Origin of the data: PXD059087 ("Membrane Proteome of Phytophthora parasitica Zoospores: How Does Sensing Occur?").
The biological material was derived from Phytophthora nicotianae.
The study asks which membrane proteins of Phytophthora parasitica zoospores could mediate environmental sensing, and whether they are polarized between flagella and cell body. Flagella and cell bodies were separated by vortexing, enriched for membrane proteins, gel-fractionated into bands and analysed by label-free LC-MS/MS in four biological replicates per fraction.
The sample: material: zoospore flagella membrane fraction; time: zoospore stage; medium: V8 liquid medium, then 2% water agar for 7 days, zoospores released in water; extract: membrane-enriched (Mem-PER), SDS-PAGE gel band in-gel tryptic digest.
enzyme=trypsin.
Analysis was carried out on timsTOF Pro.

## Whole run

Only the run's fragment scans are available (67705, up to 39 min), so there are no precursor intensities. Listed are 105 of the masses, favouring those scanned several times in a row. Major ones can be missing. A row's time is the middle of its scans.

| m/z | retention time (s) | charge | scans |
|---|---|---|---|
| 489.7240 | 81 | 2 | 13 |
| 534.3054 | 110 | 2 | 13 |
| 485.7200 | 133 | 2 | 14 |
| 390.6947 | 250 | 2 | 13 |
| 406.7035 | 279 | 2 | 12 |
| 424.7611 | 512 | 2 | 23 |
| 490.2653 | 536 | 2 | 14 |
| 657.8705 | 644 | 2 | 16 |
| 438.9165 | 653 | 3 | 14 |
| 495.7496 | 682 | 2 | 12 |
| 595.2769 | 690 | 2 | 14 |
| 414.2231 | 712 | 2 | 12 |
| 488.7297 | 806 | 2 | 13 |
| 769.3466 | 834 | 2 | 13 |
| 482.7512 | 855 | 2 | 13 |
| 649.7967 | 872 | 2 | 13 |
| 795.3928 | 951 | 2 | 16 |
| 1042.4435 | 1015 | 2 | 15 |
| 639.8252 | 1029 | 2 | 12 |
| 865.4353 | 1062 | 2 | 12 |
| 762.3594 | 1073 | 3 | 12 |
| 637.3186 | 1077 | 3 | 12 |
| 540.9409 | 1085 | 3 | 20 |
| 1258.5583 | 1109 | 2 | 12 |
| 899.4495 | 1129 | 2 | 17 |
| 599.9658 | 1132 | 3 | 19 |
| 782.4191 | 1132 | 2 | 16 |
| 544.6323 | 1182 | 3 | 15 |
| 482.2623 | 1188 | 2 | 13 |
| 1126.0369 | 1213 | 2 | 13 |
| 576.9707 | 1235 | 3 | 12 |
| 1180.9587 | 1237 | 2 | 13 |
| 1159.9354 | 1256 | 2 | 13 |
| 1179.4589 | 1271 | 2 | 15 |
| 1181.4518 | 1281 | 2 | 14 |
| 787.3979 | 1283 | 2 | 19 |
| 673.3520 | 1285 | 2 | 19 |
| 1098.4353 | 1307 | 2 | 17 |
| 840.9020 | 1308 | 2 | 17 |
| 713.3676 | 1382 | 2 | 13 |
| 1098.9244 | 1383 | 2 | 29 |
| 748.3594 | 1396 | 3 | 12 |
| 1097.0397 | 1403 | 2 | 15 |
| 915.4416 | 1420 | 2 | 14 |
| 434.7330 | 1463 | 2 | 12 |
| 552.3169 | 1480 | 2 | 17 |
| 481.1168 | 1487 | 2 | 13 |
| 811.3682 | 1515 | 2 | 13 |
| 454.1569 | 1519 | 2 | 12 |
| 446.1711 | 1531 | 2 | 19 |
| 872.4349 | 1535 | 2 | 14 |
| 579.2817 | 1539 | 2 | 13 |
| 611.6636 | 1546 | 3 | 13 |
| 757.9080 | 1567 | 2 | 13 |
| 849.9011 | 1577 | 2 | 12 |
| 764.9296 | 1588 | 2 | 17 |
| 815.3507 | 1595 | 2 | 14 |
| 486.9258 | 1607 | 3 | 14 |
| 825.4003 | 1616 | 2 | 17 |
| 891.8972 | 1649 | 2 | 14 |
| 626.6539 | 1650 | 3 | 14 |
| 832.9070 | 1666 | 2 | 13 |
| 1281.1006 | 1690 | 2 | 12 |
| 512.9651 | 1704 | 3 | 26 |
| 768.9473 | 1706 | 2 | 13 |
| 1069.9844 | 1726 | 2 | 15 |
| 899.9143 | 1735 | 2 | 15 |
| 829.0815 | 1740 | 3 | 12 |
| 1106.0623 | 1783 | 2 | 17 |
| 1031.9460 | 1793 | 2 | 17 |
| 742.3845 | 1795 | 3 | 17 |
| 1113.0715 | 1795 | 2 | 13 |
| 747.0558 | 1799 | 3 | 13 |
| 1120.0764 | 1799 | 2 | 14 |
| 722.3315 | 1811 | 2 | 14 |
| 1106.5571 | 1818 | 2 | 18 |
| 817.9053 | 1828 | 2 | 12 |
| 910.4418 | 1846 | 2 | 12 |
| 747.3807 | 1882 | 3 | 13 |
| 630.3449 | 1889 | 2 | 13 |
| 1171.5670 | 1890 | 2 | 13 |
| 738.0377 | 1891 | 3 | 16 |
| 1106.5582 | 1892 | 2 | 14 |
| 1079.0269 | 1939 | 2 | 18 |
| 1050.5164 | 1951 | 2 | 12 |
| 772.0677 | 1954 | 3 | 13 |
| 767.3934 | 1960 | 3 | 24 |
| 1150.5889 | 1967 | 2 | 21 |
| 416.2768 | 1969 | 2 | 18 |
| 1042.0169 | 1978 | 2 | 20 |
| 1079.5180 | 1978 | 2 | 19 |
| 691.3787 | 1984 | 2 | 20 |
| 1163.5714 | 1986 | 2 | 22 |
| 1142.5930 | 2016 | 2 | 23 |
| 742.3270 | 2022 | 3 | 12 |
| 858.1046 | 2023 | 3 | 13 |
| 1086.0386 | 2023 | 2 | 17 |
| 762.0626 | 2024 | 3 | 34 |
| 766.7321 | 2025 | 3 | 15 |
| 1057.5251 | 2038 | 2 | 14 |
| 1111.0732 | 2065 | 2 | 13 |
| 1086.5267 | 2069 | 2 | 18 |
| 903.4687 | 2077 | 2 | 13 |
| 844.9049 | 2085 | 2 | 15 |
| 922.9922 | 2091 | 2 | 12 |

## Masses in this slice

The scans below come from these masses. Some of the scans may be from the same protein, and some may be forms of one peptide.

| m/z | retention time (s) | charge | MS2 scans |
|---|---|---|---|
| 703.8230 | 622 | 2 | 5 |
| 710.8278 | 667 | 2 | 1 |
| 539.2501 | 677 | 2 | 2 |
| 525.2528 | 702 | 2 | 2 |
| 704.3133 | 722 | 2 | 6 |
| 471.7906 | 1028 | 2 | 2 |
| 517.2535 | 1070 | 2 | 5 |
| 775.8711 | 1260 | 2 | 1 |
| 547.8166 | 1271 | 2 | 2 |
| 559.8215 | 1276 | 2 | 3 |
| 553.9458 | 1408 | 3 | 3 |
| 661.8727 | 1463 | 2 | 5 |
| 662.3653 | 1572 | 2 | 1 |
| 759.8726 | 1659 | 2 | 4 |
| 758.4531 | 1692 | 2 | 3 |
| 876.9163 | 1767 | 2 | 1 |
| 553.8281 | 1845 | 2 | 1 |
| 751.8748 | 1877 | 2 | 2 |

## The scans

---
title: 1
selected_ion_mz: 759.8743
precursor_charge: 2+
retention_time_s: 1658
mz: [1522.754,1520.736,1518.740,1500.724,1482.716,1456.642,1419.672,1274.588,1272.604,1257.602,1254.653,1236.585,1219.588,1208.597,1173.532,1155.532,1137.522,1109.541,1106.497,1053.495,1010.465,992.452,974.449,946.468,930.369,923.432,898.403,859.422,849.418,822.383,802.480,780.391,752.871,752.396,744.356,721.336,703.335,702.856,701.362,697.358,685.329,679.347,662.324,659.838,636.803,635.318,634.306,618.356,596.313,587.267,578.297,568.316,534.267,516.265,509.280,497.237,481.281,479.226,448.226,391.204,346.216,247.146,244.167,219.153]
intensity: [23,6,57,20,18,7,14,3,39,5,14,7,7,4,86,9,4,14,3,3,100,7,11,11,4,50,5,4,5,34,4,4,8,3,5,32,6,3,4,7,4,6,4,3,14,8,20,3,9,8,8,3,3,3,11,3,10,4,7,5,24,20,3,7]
Top hit: VFVYSTTSWGM(ox)PK 0.99
Source protein: DUF4833 domain-containing protein (AM587_10017185, W2GP35)
Annotation: 244.167 is y2+ +PK, 391.204 is y3+ +M(ox), 448.226 is y4+ +G, 634.306 is y5+ +W, 721.336 is y6+ +S, 822.383 is y7+ +T, 923.432 is y8+ +T, 1010.465 is y9+ +S, 1173.532 is y10+ +Y, 587.267 is y10++, 1272.604 is y11+ +V, 636.803 is y11++, 1419.672 is y12+ +F, 247.146 is b2+ +VF, 346.216 is b3+ +V, 509.280 is b4+ +Y, 596.313 is b5+ +S, 697.358 is b6+ +T, 703.335 is y6-H2O+, 946.468 is y9-CH4SO+, 992.452 is y9-H2O+, 1109.541 is y10-CH4SO+, 1155.532 is y10-H2O+, 1208.597 is y11-CH4SO+, 578.297 is b5-H2O+, 679.347 is b6-H2O+, 780.391 is b7-H2O+, 219.153 is a2+, 481.281 is a4+, 568.316 is a5+, 1518.740 is parent+

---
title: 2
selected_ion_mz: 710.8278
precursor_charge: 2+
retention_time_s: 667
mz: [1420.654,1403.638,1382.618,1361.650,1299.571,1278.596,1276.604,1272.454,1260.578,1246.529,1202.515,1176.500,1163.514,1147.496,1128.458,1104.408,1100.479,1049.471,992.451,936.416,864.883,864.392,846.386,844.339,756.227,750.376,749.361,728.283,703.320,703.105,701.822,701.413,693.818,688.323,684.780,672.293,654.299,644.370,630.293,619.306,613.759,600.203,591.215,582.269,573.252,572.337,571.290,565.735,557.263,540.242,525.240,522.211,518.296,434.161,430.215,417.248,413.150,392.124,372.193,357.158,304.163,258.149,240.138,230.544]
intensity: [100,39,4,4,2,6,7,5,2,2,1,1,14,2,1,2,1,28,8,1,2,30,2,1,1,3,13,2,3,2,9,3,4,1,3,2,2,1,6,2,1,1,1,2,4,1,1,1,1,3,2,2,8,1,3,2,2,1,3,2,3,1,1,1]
Top hit: GSINGQDGC(pam)TLER 0.75
Source protein: DUF4833 domain-containing protein (AM587_10017185, W2GP35), if the peptide is right
Annotation: 304.163 is y2+ +ER, 417.248 is y3+ +L, 518.296 is y4+ +T, 749.361 is y6+ +GC(pam), 864.392 is y7+ +D, 992.451 is y8+ +Q, 1049.471 is y9+ +G, 525.240 is y9++, 1163.514 is y10+ +N, 582.269 is y10++, 1276.604 is y11+ +I, 258.149 is b3+ +GSI, 372.193 is b4+ +N, 557.263 is b6+ +GQ, 672.293 is b7+ +D, 1246.529 is b12+, 846.386 is y7-H2O+, 573.252 is y10-H2O++, 630.293 is y11-NH3++, 240.138 is b3-H2O+, 540.242 is b6-NH3+, 1100.479 is b11-NH3+, 701.822 is parent-H2O++, 1420.654 is parent+

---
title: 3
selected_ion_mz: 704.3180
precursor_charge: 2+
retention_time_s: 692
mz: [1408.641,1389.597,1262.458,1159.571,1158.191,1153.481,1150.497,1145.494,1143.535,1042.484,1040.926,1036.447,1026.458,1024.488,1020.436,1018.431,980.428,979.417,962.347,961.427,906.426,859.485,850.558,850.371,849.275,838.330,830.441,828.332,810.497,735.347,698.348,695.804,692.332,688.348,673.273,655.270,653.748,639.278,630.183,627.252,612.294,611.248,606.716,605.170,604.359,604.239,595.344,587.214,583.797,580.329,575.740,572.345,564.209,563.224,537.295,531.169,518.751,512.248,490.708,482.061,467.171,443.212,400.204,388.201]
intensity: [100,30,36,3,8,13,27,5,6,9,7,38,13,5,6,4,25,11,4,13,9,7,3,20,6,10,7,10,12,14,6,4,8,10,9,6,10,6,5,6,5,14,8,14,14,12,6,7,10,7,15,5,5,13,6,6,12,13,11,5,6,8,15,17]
Top hit: GSINGQ(deam)DGC(cam)TLER 0.85
Source protein: DUF4833 domain-containing protein (AM587_10017185, W2GP35)
Annotation: 735.347 is y6+, 850.371 is y7+ +D, 979.417 is y8+ +Q(deam), 1036.447 is y9+ +G, 1150.497 is y10+ +N, 575.740 is y10++, 673.273 is b7+, 1018.431 is y9-H2O+, 655.270 is b7-H2O+, 695.804 is parent-NH3++

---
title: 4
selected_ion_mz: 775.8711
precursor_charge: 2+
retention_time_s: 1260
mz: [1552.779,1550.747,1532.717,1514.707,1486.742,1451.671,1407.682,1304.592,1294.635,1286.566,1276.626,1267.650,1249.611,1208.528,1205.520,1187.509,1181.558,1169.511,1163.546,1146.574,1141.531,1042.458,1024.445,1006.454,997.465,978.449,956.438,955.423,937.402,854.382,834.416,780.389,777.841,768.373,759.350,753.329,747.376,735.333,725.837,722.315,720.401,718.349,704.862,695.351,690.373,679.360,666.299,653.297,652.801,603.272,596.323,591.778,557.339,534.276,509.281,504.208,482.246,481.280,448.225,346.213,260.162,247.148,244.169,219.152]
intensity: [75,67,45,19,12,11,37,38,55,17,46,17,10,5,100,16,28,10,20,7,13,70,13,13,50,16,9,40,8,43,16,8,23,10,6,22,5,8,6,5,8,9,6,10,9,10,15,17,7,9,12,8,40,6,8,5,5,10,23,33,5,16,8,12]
Compared with scan 1, the neutral mass is about 31.99 Da heavier. The peaks in common include that scan's b2+, b3+, b4+, b5+, y2+ and y4+. Moved by the same mass: scan 1's y5+ to 666.299, y6+ to 753.329, y7+ to 854.382, y8+ to 955.423, y9+ to 1042.458.
Top hit: VFVYSTTSW(diox)GM(ox)PK 0.85
Source protein: DUF4833 domain-containing protein (AM587_10017185, W2GP35)
Annotation: 244.169 is y2+ +PK, 448.225 is y4+ +GM(ox), 666.299 is y5+ +W(diox), 753.329 is y6+ +S, 854.382 is y7+ +T, 955.423 is y8+ +T, 1042.458 is y9+ +S, 1205.520 is y10+ +Y, 603.272 is y10++, 1304.592 is y11+ +V, 652.801 is y11++, 1451.671 is y12+ +F, 247.148 is b2+ +VF, 346.213 is b3+ +V, 509.281 is b4+ +Y, 596.323 is b5+ +S, 735.333 is y6-H2O+, 937.402 is y8-H2O+, 1024.445 is y9-H2O+, 1141.531 is y10-CH4SO+, 1187.509 is y10-H2O+, 1286.566 is y11-H2O+, 679.360 is b6-H2O+, 780.389 is b7-H2O+, 219.152 is a2+

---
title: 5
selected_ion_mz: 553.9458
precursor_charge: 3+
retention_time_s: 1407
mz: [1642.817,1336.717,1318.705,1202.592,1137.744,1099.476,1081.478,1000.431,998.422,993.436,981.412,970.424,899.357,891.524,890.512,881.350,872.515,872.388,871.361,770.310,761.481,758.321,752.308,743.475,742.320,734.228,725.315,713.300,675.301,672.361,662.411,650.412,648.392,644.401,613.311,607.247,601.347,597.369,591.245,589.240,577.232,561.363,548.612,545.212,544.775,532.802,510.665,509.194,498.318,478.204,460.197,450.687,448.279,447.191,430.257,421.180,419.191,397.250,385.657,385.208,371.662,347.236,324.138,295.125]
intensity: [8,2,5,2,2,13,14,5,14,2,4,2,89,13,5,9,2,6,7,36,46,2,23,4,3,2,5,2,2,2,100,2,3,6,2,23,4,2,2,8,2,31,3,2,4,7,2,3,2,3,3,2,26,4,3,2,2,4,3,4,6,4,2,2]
Top hit: EGHPGEYEVTLTSLK 0.99
Source protein: DUF4833 domain-containing protein (AM587_10017185, W2GP35)
Annotation: 448.279 is y4+, 561.363 is y5+ +L, 662.411 is y6+ +T, 761.481 is y7+ +V, 890.512 is y8+ +E, 1336.717 is y12+, 421.180 is b4+, 478.204 is b5+ +G, 607.247 is b6+ +E, 770.310 is b7+ +Y, 385.657 is b7++, 899.357 is b8+ +E, 998.422 is b9+ +V, 1099.476 is b10+ +T, 644.401 is y6-H2O+, 743.475 is y7-H2O+, 872.515 is y8-H2O+, 1318.705 is y12-H2O+, 460.197 is b5-H2O+, 589.240 is b6-H2O+, 295.125 is b6-H2O++, 752.308 is b7-H2O+, 881.350 is b8-H2O+, 1081.478 is b10-H2O+, 742.320 is a7+, 871.361 is a8+, 970.424 is a9+, 447.191 is int. PGEY, 675.301 is int. PGEYEV

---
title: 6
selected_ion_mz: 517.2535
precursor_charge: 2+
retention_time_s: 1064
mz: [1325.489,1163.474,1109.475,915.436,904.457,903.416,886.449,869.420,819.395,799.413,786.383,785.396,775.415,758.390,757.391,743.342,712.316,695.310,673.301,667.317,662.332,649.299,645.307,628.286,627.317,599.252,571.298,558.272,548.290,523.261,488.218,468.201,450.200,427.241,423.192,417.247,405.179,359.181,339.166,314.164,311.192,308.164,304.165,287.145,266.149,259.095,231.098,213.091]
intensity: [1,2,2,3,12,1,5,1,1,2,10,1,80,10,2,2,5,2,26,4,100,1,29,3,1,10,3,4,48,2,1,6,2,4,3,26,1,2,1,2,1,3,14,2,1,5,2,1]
Top hit: EELNMIER 0.99
Source protein: DUF4833 domain-containing protein (AM587_10017185, W2GP35)
Annotation: 304.165 is y2+ +ER, 417.247 is y3+ +I, 548.290 is y4+ +M, 662.332 is y5+ +N, 775.415 is y6+ +L, 904.457 is y7+ +E, 259.095 is b2+ +EE, 645.307 is y5-NH3+, 758.390 is y6-NH3+, 886.449 is y7-H2O+, 599.252 is b5-H2O+, 231.098 is a2+, 488.218 is int. ELNM

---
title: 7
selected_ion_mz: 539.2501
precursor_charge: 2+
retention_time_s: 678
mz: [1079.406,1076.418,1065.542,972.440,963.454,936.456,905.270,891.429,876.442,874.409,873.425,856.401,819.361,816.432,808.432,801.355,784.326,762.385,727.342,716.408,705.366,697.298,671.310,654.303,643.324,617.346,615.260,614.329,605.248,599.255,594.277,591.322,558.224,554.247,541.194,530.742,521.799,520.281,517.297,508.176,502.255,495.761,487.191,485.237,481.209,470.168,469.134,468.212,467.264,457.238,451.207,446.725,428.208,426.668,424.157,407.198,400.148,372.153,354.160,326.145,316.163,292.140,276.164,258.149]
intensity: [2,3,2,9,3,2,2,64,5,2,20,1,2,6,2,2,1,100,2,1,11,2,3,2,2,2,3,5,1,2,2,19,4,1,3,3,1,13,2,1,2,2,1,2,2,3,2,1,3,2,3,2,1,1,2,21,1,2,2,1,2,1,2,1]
Top hit: DAEGNAIMEK 0.99
Source protein: DUF4833 domain-containing protein (AM587_10017185, W2GP35)
Annotation: 407.198 is y3+ +MEK, 520.281 is y4+ +I, 591.322 is y5+ +A, 705.366 is y6+ +N, 762.385 is y7+ +G, 891.429 is y8+ +E, 558.224 is b6+, 671.310 is b7+ +I, 258.149 is y2-H2O+, 873.425 is y8-H2O+, 874.409 is y8-NH3+, 541.194 is b6-NH3+, 784.326 is b8-H2O+, 530.742 is parent-NH3++, 372.153 is int. AEGN

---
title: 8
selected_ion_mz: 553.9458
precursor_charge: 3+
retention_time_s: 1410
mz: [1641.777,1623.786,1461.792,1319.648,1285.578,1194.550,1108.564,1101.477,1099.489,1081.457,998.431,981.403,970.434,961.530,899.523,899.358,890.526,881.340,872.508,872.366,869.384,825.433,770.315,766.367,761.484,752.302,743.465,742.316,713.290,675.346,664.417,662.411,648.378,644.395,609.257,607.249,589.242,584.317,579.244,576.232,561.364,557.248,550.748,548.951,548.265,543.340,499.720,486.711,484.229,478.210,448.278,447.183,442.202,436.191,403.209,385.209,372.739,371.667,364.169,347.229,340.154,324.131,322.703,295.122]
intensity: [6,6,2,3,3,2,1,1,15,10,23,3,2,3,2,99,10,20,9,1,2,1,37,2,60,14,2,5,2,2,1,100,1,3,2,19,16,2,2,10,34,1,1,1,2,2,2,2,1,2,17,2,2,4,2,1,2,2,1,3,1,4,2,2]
The same precursor as scan 5 and at about the same time. Shared peaks include scan 5's b8+, b9+, b10+, y4+, y5+, y6+, y7+ and y8+.
Top hit: EGHPGEYEVTLTSLK 0.99
Source protein: DUF4833 domain-containing protein (AM587_10017185, W2GP35)
Annotation: 347.229 is y3+ +SLK, 448.278 is y4+ +T, 561.364 is y5+ +L, 662.411 is y6+ +T, 761.484 is y7+ +V, 890.526 is y8+ +E, 324.131 is b3+ +EGH, 478.210 is b5+ +PG, 607.249 is b6+ +E, 770.315 is b7+ +Y, 899.358 is b8+ +E, 998.431 is b9+ +V, 499.720 is b9++, 1099.489 is b10+ +T, 644.395 is y6-H2O+, 322.703 is y6-H2O++, 743.465 is y7-H2O+, 872.508 is y8-H2O+, 589.242 is b6-H2O+, 295.122 is b6-H2O++, 752.302 is b7-H2O+, 881.340 is b8-H2O+, 1081.457 is b10-H2O+, 1194.550 is b11-H2O+, 742.316 is a7+, 970.434 is a9+, 548.265 is parent-NH3+++, 576.232 is int. PGEYE

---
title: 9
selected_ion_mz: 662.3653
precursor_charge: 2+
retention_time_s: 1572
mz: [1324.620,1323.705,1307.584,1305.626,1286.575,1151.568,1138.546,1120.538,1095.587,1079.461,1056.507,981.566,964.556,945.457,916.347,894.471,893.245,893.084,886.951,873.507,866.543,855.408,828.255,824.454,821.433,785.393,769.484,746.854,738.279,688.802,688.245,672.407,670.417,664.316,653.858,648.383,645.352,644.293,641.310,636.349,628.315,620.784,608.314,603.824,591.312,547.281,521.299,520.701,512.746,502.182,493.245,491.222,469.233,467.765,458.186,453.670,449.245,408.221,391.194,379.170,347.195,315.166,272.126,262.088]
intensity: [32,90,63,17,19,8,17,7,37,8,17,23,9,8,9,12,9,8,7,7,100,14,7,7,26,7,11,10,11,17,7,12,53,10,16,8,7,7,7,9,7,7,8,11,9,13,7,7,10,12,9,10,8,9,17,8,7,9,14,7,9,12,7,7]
Top hit: VENN(deam)PVPLIAEK 0.95
Source protein: DUF4833 domain-containing protein (AM587_10017185, W2GP35)
Annotation: 347.195 is y3+ +AEK, 670.417 is y6+ +PLI, 769.484 is y7+ +V, 866.543 is y8+ +P, 981.566 is y9+ +N(deam), 458.186 is b4+, 603.824 is y11-H2O++, 315.166 is a3+, 653.858 is parent-NH3++

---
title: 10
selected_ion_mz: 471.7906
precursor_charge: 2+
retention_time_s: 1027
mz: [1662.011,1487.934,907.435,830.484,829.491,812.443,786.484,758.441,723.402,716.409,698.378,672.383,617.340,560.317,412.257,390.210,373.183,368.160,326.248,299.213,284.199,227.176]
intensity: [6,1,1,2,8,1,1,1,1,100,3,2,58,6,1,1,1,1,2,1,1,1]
Top hit: IIVGGITNR 0.99
Source protein: ethanolamine kinase (L916_13344, W2IJK5)
Annotation: 390.210 is y3+ +TNR, 560.317 is y5+ +GI, 617.340 is y6+ +G, 716.409 is y7+ +V, 829.491 is y8+ +I, 227.176 is b2+ +II, 326.248 is b3+ +V, 373.183 is y3-NH3+

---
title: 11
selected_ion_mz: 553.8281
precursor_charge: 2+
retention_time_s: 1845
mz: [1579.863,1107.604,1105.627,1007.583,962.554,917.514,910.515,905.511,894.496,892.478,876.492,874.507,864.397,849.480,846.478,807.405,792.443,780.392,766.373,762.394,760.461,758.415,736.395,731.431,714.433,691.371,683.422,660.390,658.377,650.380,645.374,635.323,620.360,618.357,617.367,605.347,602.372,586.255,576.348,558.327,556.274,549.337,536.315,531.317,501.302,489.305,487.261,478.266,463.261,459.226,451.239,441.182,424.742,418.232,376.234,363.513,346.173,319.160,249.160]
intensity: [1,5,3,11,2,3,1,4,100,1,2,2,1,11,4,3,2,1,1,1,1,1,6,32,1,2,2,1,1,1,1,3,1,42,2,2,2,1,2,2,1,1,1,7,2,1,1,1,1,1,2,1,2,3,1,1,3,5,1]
Top hit: VIYLSIVDGK 0.99
Source protein: DUF4833 domain-containing protein (AM587_10017185, W2GP35)
Annotation: 319.160 is y3+ +DGK, 418.232 is y4+ +V, 531.317 is y5+ +I, 618.357 is y6+ +S, 731.431 is y7+ +L, 894.496 is y8+ +Y, 1007.583 is y9+ +I, 489.305 is b4+, 576.348 is b5+ +S, 876.492 is y8-H2O+, 558.327 is b5-H2O+

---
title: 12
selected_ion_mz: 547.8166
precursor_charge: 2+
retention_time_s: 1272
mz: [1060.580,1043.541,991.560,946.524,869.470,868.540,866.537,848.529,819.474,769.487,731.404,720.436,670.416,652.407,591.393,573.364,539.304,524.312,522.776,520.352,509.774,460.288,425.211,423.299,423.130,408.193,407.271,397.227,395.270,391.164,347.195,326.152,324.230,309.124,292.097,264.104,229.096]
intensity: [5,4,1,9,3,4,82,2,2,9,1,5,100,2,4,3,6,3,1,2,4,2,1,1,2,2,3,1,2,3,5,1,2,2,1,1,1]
Compared with scan 9, the neutral mass is about 229.10 Da lighter. The peaks in common include scan 9's y3+, y6+, y7+ and y8+. Moved by the same mass: scan 9's b4+ to 229.096 (b2+ here).
Top hit: NNPVPLIAEK 0.99
Source protein: DUF4833 domain-containing protein (AM587_10017185, W2GP35)
Annotation: 347.195 is y3+ +AEK, 460.288 is y4+ +I, 573.364 is y5+ +L, 670.416 is y6+ +P, 769.487 is y7+ +V, 866.537 is y8+ +P, 229.096 is b2+ +NN, 326.152 is b3+ +P, 425.211 is b4+ +V, 819.474 is b8+, 652.407 is y6-H2O+, 848.529 is y8-H2O+, 309.124 is b3-NH3+, 408.193 is b4-NH3+, 731.404 is b7-NH3+, 539.304 is parent-NH3++, 324.230 is int. PLI, 395.270 is int. PLIA, 407.271 is int. PVPL, 423.299 is int. VPLI, 520.352 is int. PVPLI, 524.312 is int. PLIAE, 591.393 is int. PVPLIA

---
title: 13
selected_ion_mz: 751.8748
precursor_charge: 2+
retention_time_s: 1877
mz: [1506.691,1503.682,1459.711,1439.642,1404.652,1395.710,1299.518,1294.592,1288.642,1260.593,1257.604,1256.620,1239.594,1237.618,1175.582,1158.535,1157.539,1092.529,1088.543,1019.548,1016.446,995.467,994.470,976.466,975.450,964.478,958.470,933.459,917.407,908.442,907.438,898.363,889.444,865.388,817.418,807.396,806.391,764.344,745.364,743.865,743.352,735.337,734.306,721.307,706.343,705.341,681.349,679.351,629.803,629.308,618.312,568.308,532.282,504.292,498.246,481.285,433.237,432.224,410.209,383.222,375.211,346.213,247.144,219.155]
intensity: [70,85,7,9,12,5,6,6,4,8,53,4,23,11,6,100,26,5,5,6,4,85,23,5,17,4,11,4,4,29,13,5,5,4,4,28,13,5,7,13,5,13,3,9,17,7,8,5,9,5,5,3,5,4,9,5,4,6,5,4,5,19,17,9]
Compared with scan 1, the neutral mass is about 16.00 Da lighter. The peaks in common include scan 1's b2+ and b3+. Shifted by that mass: that scan's y3+ to 375.211, y4+ to 432.224, y5+ to 618.312, y6+ to 705.341, y7+ to 806.391.
Top hit: VFVYSTTSWGMPK 0.99
Source protein: DUF4833 domain-containing protein (AM587_10017185, W2GP35)
Annotation: 375.211 is y3+ +MPK, 432.224 is y4+ +G, 618.312 is y5+ +W, 705.341 is y6+ +S, 806.391 is y7+ +T, 907.438 is y8+ +T, 994.470 is y9+ +S, 1157.539 is y10+ +Y, 1256.620 is y11+ +V, 247.144 is b2+ +VF, 346.213 is b3+ +V, 976.466 is y9-H2O+, 1239.594 is y11-NH3+, 679.351 is b6-H2O+, 743.352 is parent-NH3++

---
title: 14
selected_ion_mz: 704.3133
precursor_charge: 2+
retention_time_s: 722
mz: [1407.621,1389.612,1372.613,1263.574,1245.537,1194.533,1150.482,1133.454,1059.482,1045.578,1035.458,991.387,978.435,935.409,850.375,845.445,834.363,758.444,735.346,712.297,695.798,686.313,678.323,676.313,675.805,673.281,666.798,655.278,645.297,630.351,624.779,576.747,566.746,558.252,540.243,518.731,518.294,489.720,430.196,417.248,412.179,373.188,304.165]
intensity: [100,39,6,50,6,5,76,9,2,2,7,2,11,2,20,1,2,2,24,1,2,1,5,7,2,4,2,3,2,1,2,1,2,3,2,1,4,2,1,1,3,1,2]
Same precursor as scan 3 and at about the same time. A modification may sit on another residue here, which would move the fragments between the two sites. The peaks in common include scan 3's b7+, y6+, y7+ and y10+.
Top hit: GSIN(deam)GQDGC(cam)TLER 0.99
Source protein: DUF4833 domain-containing protein (AM587_10017185, W2GP35)
Annotation: 304.165 is y2+ +ER, 417.248 is y3+ +L, 518.294 is y4+ +T, 678.323 is y5+ +C(cam), 735.346 is y6+ +G, 850.375 is y7+ +D, 978.435 is y8+ +Q, 489.720 is y8++, 1035.458 is y9+ +G, 1150.482 is y10+ +N(deam), 1263.574 is y11+ +I, 675.805 is y12++ +S, 430.196 is b5+, 558.252 is b6+ +Q, 673.281 is b7+ +D, 991.387 is b10+ +GC(cam)T, 1133.454 is y10-NH3+, 566.746 is y10-H2O++, 666.798 is y12-H2O++, 412.179 is b5-H2O+, 540.243 is b6-H2O+, 655.278 is b7-H2O+, 712.297 is b8-H2O+, 695.798 is parent-NH3++, 1407.621 is parent+

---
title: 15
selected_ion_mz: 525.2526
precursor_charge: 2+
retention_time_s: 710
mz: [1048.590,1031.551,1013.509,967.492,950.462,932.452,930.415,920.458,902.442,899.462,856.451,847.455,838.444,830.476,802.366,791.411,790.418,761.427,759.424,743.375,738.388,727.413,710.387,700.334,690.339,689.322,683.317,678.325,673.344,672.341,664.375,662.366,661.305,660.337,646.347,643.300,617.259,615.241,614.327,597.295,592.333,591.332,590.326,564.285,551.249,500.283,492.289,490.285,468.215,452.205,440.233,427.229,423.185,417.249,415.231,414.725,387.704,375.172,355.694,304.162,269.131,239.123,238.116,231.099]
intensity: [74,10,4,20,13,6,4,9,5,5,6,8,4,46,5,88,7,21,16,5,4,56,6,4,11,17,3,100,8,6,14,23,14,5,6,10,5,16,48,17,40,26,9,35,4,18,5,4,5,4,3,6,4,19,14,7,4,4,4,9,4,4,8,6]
Compared with scan 6, the neutral mass is about 16.00 Da heavier. The peaks in common include scan 6's y2+ and y3+. Shifted by that mass: that scan's y4+ to 564.285, y5+ to 678.325, y6+ to 791.411, y7+ to 920.458.
Top hit: EELNM(ox)IER 0.99
Source protein: DUF4833 domain-containing protein (AM587_10017185, W2GP35)
Annotation: 304.162 is y2+ +ER, 417.249 is y3+ +I, 564.285 is y4+ +M(ox), 678.325 is y5+ +N, 791.411 is y6+ +L, 920.458 is y7+ +E, 500.283 is y4-CH4SO+, 614.327 is y5-CH4SO+, 661.305 is y5-NH3+, 727.413 is y6-CH4SO+, 387.704 is y6-NH3++, 856.451 is y7-CH4SO+, 902.442 is y7-H2O+, 468.215 is b4-H2O+, 615.241 is b5-H2O+, 231.099 is a2+, 375.172 is int. LNM(ox)

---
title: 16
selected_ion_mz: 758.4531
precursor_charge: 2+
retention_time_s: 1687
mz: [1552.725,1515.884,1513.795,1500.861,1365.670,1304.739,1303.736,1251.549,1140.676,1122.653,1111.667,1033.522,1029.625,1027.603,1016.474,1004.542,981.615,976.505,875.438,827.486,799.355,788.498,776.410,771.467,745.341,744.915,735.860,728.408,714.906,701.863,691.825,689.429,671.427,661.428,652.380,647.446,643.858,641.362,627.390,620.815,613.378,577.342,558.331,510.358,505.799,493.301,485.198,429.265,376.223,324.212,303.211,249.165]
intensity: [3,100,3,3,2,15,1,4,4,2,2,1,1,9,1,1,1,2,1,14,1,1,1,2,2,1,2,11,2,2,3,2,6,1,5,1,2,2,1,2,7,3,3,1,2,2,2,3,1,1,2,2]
Relative to scan 11, this peptide measures about 409.25 Da heavier. Shifted by that mass: scan 11's y3+ to 728.408 (y7+ here), y4+ to 827.486 (y8+ here), y6+ to 1027.603 (y10+ here), y7+ to 1140.676 (y11+ here), y8+ to 1303.736 (y12+ here).
Top hit: VIYLSIVDGKPVGR 0.90
Source protein: DUF4833 domain-containing protein (AM587_10017185, W2GP35)
Annotation: 613.378 is y6+, 728.408 is y7+ +D, 827.486 is y8+ +V, 1027.603 is y10+ +SI, 1140.676 is y11+ +L, 1303.736 is y12+ +Y, 652.380 is y12++, 376.223 is b3+ +VIY, 689.429 is b6+ +LSI, 788.498 is b7+ +V, 1122.653 is y11-H2O+, 643.858 is y12-NH3++, 558.331 is b5-H2O+, 671.427 is b6-H2O+, 661.428 is a6+

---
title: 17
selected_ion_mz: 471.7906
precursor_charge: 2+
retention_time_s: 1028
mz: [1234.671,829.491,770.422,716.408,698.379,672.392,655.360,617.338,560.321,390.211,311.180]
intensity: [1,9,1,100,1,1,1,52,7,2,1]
Same precursor as scan 10 and at about the same time. Recurring here: scan 10's y3+, y5+, y6+, y7+ and y8+.
Top hit: IIVGGITNR 0.99
Source protein: ethanolamine kinase (L916_13344, W2IJK5)
Annotation: 390.211 is y3+ +TNR, 560.321 is y5+ +GI, 617.338 is y6+ +G, 716.408 is y7+ +V, 829.491 is y8+ +I

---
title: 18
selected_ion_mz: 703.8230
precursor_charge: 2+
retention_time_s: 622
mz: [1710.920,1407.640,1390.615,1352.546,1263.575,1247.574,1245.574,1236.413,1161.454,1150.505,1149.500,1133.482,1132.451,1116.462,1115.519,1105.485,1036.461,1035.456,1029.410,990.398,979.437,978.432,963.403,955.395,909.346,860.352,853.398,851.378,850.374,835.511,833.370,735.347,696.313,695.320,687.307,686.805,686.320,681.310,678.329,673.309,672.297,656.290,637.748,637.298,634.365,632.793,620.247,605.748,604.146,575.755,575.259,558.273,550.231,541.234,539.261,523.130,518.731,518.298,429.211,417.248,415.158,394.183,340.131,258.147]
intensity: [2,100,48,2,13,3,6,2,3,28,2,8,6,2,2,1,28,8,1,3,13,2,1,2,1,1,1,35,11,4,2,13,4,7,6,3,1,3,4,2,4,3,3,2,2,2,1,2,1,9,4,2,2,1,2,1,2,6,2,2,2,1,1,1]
Against scan 14, this peptide measures about 0.98 Da lighter. Shared peaks include that scan's y3+, y4+, y5+, y6+, y7+, y8+ and y9+. Moved by the same mass: that scan's b5+ to 429.211, b7+ to 672.297, b10+ to 990.398, y10+ to 1149.500.
Top hit: GSINGQDGC(cam)TLER 0.99
Source protein: DUF4833 domain-containing protein (AM587_10017185, W2GP35)
Annotation: 417.248 is y3+ +LER, 518.298 is y4+ +T, 678.329 is y5+ +C(cam), 735.347 is y6+ +G, 850.374 is y7+ +D, 978.432 is y8+ +Q, 1035.456 is y9+ +G, 1149.500 is y10+ +N, 575.259 is y10++, 258.147 is b3+ +GSI, 429.211 is b5+ +NG, 672.297 is b7+ +QD, 990.398 is b10+ +GC(cam)T, 539.261 is b6-H2O+

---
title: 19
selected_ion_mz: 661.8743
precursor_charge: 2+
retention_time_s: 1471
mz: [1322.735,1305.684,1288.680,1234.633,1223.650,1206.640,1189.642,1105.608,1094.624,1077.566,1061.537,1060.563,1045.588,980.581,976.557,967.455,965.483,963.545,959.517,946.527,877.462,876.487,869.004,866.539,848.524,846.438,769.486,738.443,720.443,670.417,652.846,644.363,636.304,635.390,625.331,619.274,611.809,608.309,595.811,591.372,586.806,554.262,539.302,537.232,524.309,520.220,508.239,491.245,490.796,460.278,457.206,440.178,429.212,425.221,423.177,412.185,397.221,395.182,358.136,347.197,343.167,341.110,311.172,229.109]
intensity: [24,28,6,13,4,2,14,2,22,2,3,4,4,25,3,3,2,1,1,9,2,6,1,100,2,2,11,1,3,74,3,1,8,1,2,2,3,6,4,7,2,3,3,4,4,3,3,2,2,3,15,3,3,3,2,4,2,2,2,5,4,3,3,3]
Relative to scan 9, this peptide measures about 0.98 Da lighter. Shared peaks include scan 9's y3+, y6+, y7+ and y8+. Shifted by that mass: scan 9's b4+ to 457.206, y9+ to 980.581.
Top hit: VENNPVPLIAEK 0.99
Source protein: DUF4833 domain-containing protein (AM587_10017185, W2GP35)
Annotation: 347.197 is y3+ +AEK, 460.278 is y4+ +I, 670.417 is y6+ +PL, 769.486 is y7+ +V, 866.539 is y8+ +P, 980.581 is y9+ +N, 490.796 is y9++, 1094.624 is y10+ +N, 343.167 is b3+ +VEN, 457.206 is b4+ +N, 554.262 is b5+ +P, 976.557 is b9+, 848.524 is y8-H2O+, 963.545 is y9-NH3+, 539.302 is y10-NH3++, 1206.640 is y11-NH3+, 440.178 is b4-NH3+, 537.232 is b5-NH3+, 636.304 is b6-NH3+, 846.438 is b8-NH3+, 959.517 is b9-NH3+, 429.212 is a4+, 1322.735 is parent+, 311.172 is int. NPV, 358.136 is int. ENN, 524.309 is int. PLIAE

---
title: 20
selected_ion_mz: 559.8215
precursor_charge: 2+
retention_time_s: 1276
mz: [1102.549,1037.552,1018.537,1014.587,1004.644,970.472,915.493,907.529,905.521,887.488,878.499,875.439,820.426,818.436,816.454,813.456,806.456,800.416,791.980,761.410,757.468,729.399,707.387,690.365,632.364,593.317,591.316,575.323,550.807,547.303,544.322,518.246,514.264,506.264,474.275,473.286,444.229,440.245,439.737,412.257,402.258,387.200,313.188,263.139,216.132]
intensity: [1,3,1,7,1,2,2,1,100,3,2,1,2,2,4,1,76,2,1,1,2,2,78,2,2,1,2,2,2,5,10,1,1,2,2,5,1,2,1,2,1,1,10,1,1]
Top hit: NVVVYAANIR 0.99
Source protein: DUF4833 domain-containing protein (AM587_10017185, W2GP35)
Annotation: 473.286 is y4+, 544.322 is y5+ +A, 707.387 is y6+ +Y, 806.456 is y7+ +V, 905.521 is y8+ +V, 313.188 is b3+ +NVV, 412.257 is b4+ +V, 575.323 is b5+ +Y, 690.365 is y6-NH3+, 263.139 is int. VY

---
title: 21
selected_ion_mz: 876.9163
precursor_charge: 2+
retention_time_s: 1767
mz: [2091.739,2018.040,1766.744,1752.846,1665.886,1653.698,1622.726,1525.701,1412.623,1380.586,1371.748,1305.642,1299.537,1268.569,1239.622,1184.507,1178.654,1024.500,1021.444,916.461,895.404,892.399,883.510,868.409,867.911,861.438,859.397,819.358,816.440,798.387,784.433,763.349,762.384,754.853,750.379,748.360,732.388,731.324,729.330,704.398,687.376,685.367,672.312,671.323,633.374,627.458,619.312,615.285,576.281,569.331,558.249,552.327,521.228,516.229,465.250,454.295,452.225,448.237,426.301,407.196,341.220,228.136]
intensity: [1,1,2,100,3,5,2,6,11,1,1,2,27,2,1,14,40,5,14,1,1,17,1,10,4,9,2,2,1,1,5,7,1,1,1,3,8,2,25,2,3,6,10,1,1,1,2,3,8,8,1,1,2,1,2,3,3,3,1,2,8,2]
Top hit: VQIIDYEYGGYNYR 0.99
Source protein: ethanolamine kinase (L916_13344, W2IJK5)
Annotation: 452.225 is y3+ +NYR, 615.285 is y4+ +Y, 672.312 is y5+ +G, 729.330 is y6+ +G, 892.399 is y7+ +Y, 1021.444 is y8+ +E, 1184.507 is y9+ +Y, 1299.537 is y10+ +D, 1412.623 is y11+ +I, 1525.701 is y12+ +I, 763.349 is y12++, 228.136 is b2+ +VQ, 341.220 is b3+ +I, 454.295 is b4+ +I, 569.331 is b5+ +D, 732.388 is b6+ +Y, 861.438 is b7+ +E, 1024.500 is b8+ +Y, 754.853 is y12-NH3++, 704.398 is a6+, 867.911 is parent-H2O++, 868.409 is parent-NH3++, 521.228 is int. IDYE

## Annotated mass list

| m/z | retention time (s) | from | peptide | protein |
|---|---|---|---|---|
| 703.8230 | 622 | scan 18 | GSINGQDGC(cam)TLER | DUF4833 domain-containing protein (W2GP35) |
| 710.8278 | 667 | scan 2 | GSINGQDGC(pam)TLER (uncertain) | DUF4833 domain-containing protein (W2GP35), if the peptide is right |
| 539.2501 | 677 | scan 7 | DAEGNAIMEK | DUF4833 domain-containing protein (W2GP35) |
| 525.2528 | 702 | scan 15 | EELNM(ox)IER | DUF4833 domain-containing protein (W2GP35) |
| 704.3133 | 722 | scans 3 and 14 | GSIN(deam)GQDGC(cam)TLER | DUF4833 domain-containing protein (W2GP35) |
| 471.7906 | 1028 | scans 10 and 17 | IIVGGITNR | ethanolamine kinase (W2IJK5) |
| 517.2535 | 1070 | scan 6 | EELNMIER | DUF4833 domain-containing protein (W2GP35) |
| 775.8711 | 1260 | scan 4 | VFVYSTTSW(diox)GM(ox)PK | DUF4833 domain-containing protein (W2GP35) |
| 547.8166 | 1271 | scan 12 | NNPVPLIAEK | DUF4833 domain-containing protein (W2GP35) |
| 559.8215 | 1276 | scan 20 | NVVVYAANIR | DUF4833 domain-containing protein (W2GP35) |
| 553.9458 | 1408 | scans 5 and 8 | EGHPGEYEVTLTSLK | DUF4833 domain-containing protein (W2GP35) |
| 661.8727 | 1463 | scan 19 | VENNPVPLIAEK | DUF4833 domain-containing protein (W2GP35) |
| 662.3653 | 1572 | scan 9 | VENN(deam)PVPLIAEK | DUF4833 domain-containing protein (W2GP35) |
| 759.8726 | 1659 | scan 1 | VFVYSTTSWGM(ox)PK | DUF4833 domain-containing protein (W2GP35) |
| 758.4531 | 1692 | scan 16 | VIYLSIVDGKPVGR | DUF4833 domain-containing protein (W2GP35) |
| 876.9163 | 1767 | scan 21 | VQIIDYEYGGYNYR | ethanolamine kinase (W2IJK5) |
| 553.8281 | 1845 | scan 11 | VIYLSIVDGK | DUF4833 domain-containing protein (W2GP35) |
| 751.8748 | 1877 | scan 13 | VFVYSTTSWGMPK | DUF4833 domain-containing protein (W2GP35) |

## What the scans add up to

- Scans 1, 3, 4, 5, 6, 7, 8, 9, 11, 12, 13, 14, 15, 16, 18, 19 and 20: 10 peptides of DUF4833 domain-containing protein (AM587_10017185, W2GP35). These scans cover residues 8-19, 35-44, 70-77, 89-103, 106-145 and 155-164 of its 167 residues. Scan 2 may belong here too.
- Scans 10, 17 and 21: 2 peptides of ethanolamine kinase (L916_13344, W2IJK5). These scans cover residues 116-124 and 320-333 of its 446 residues.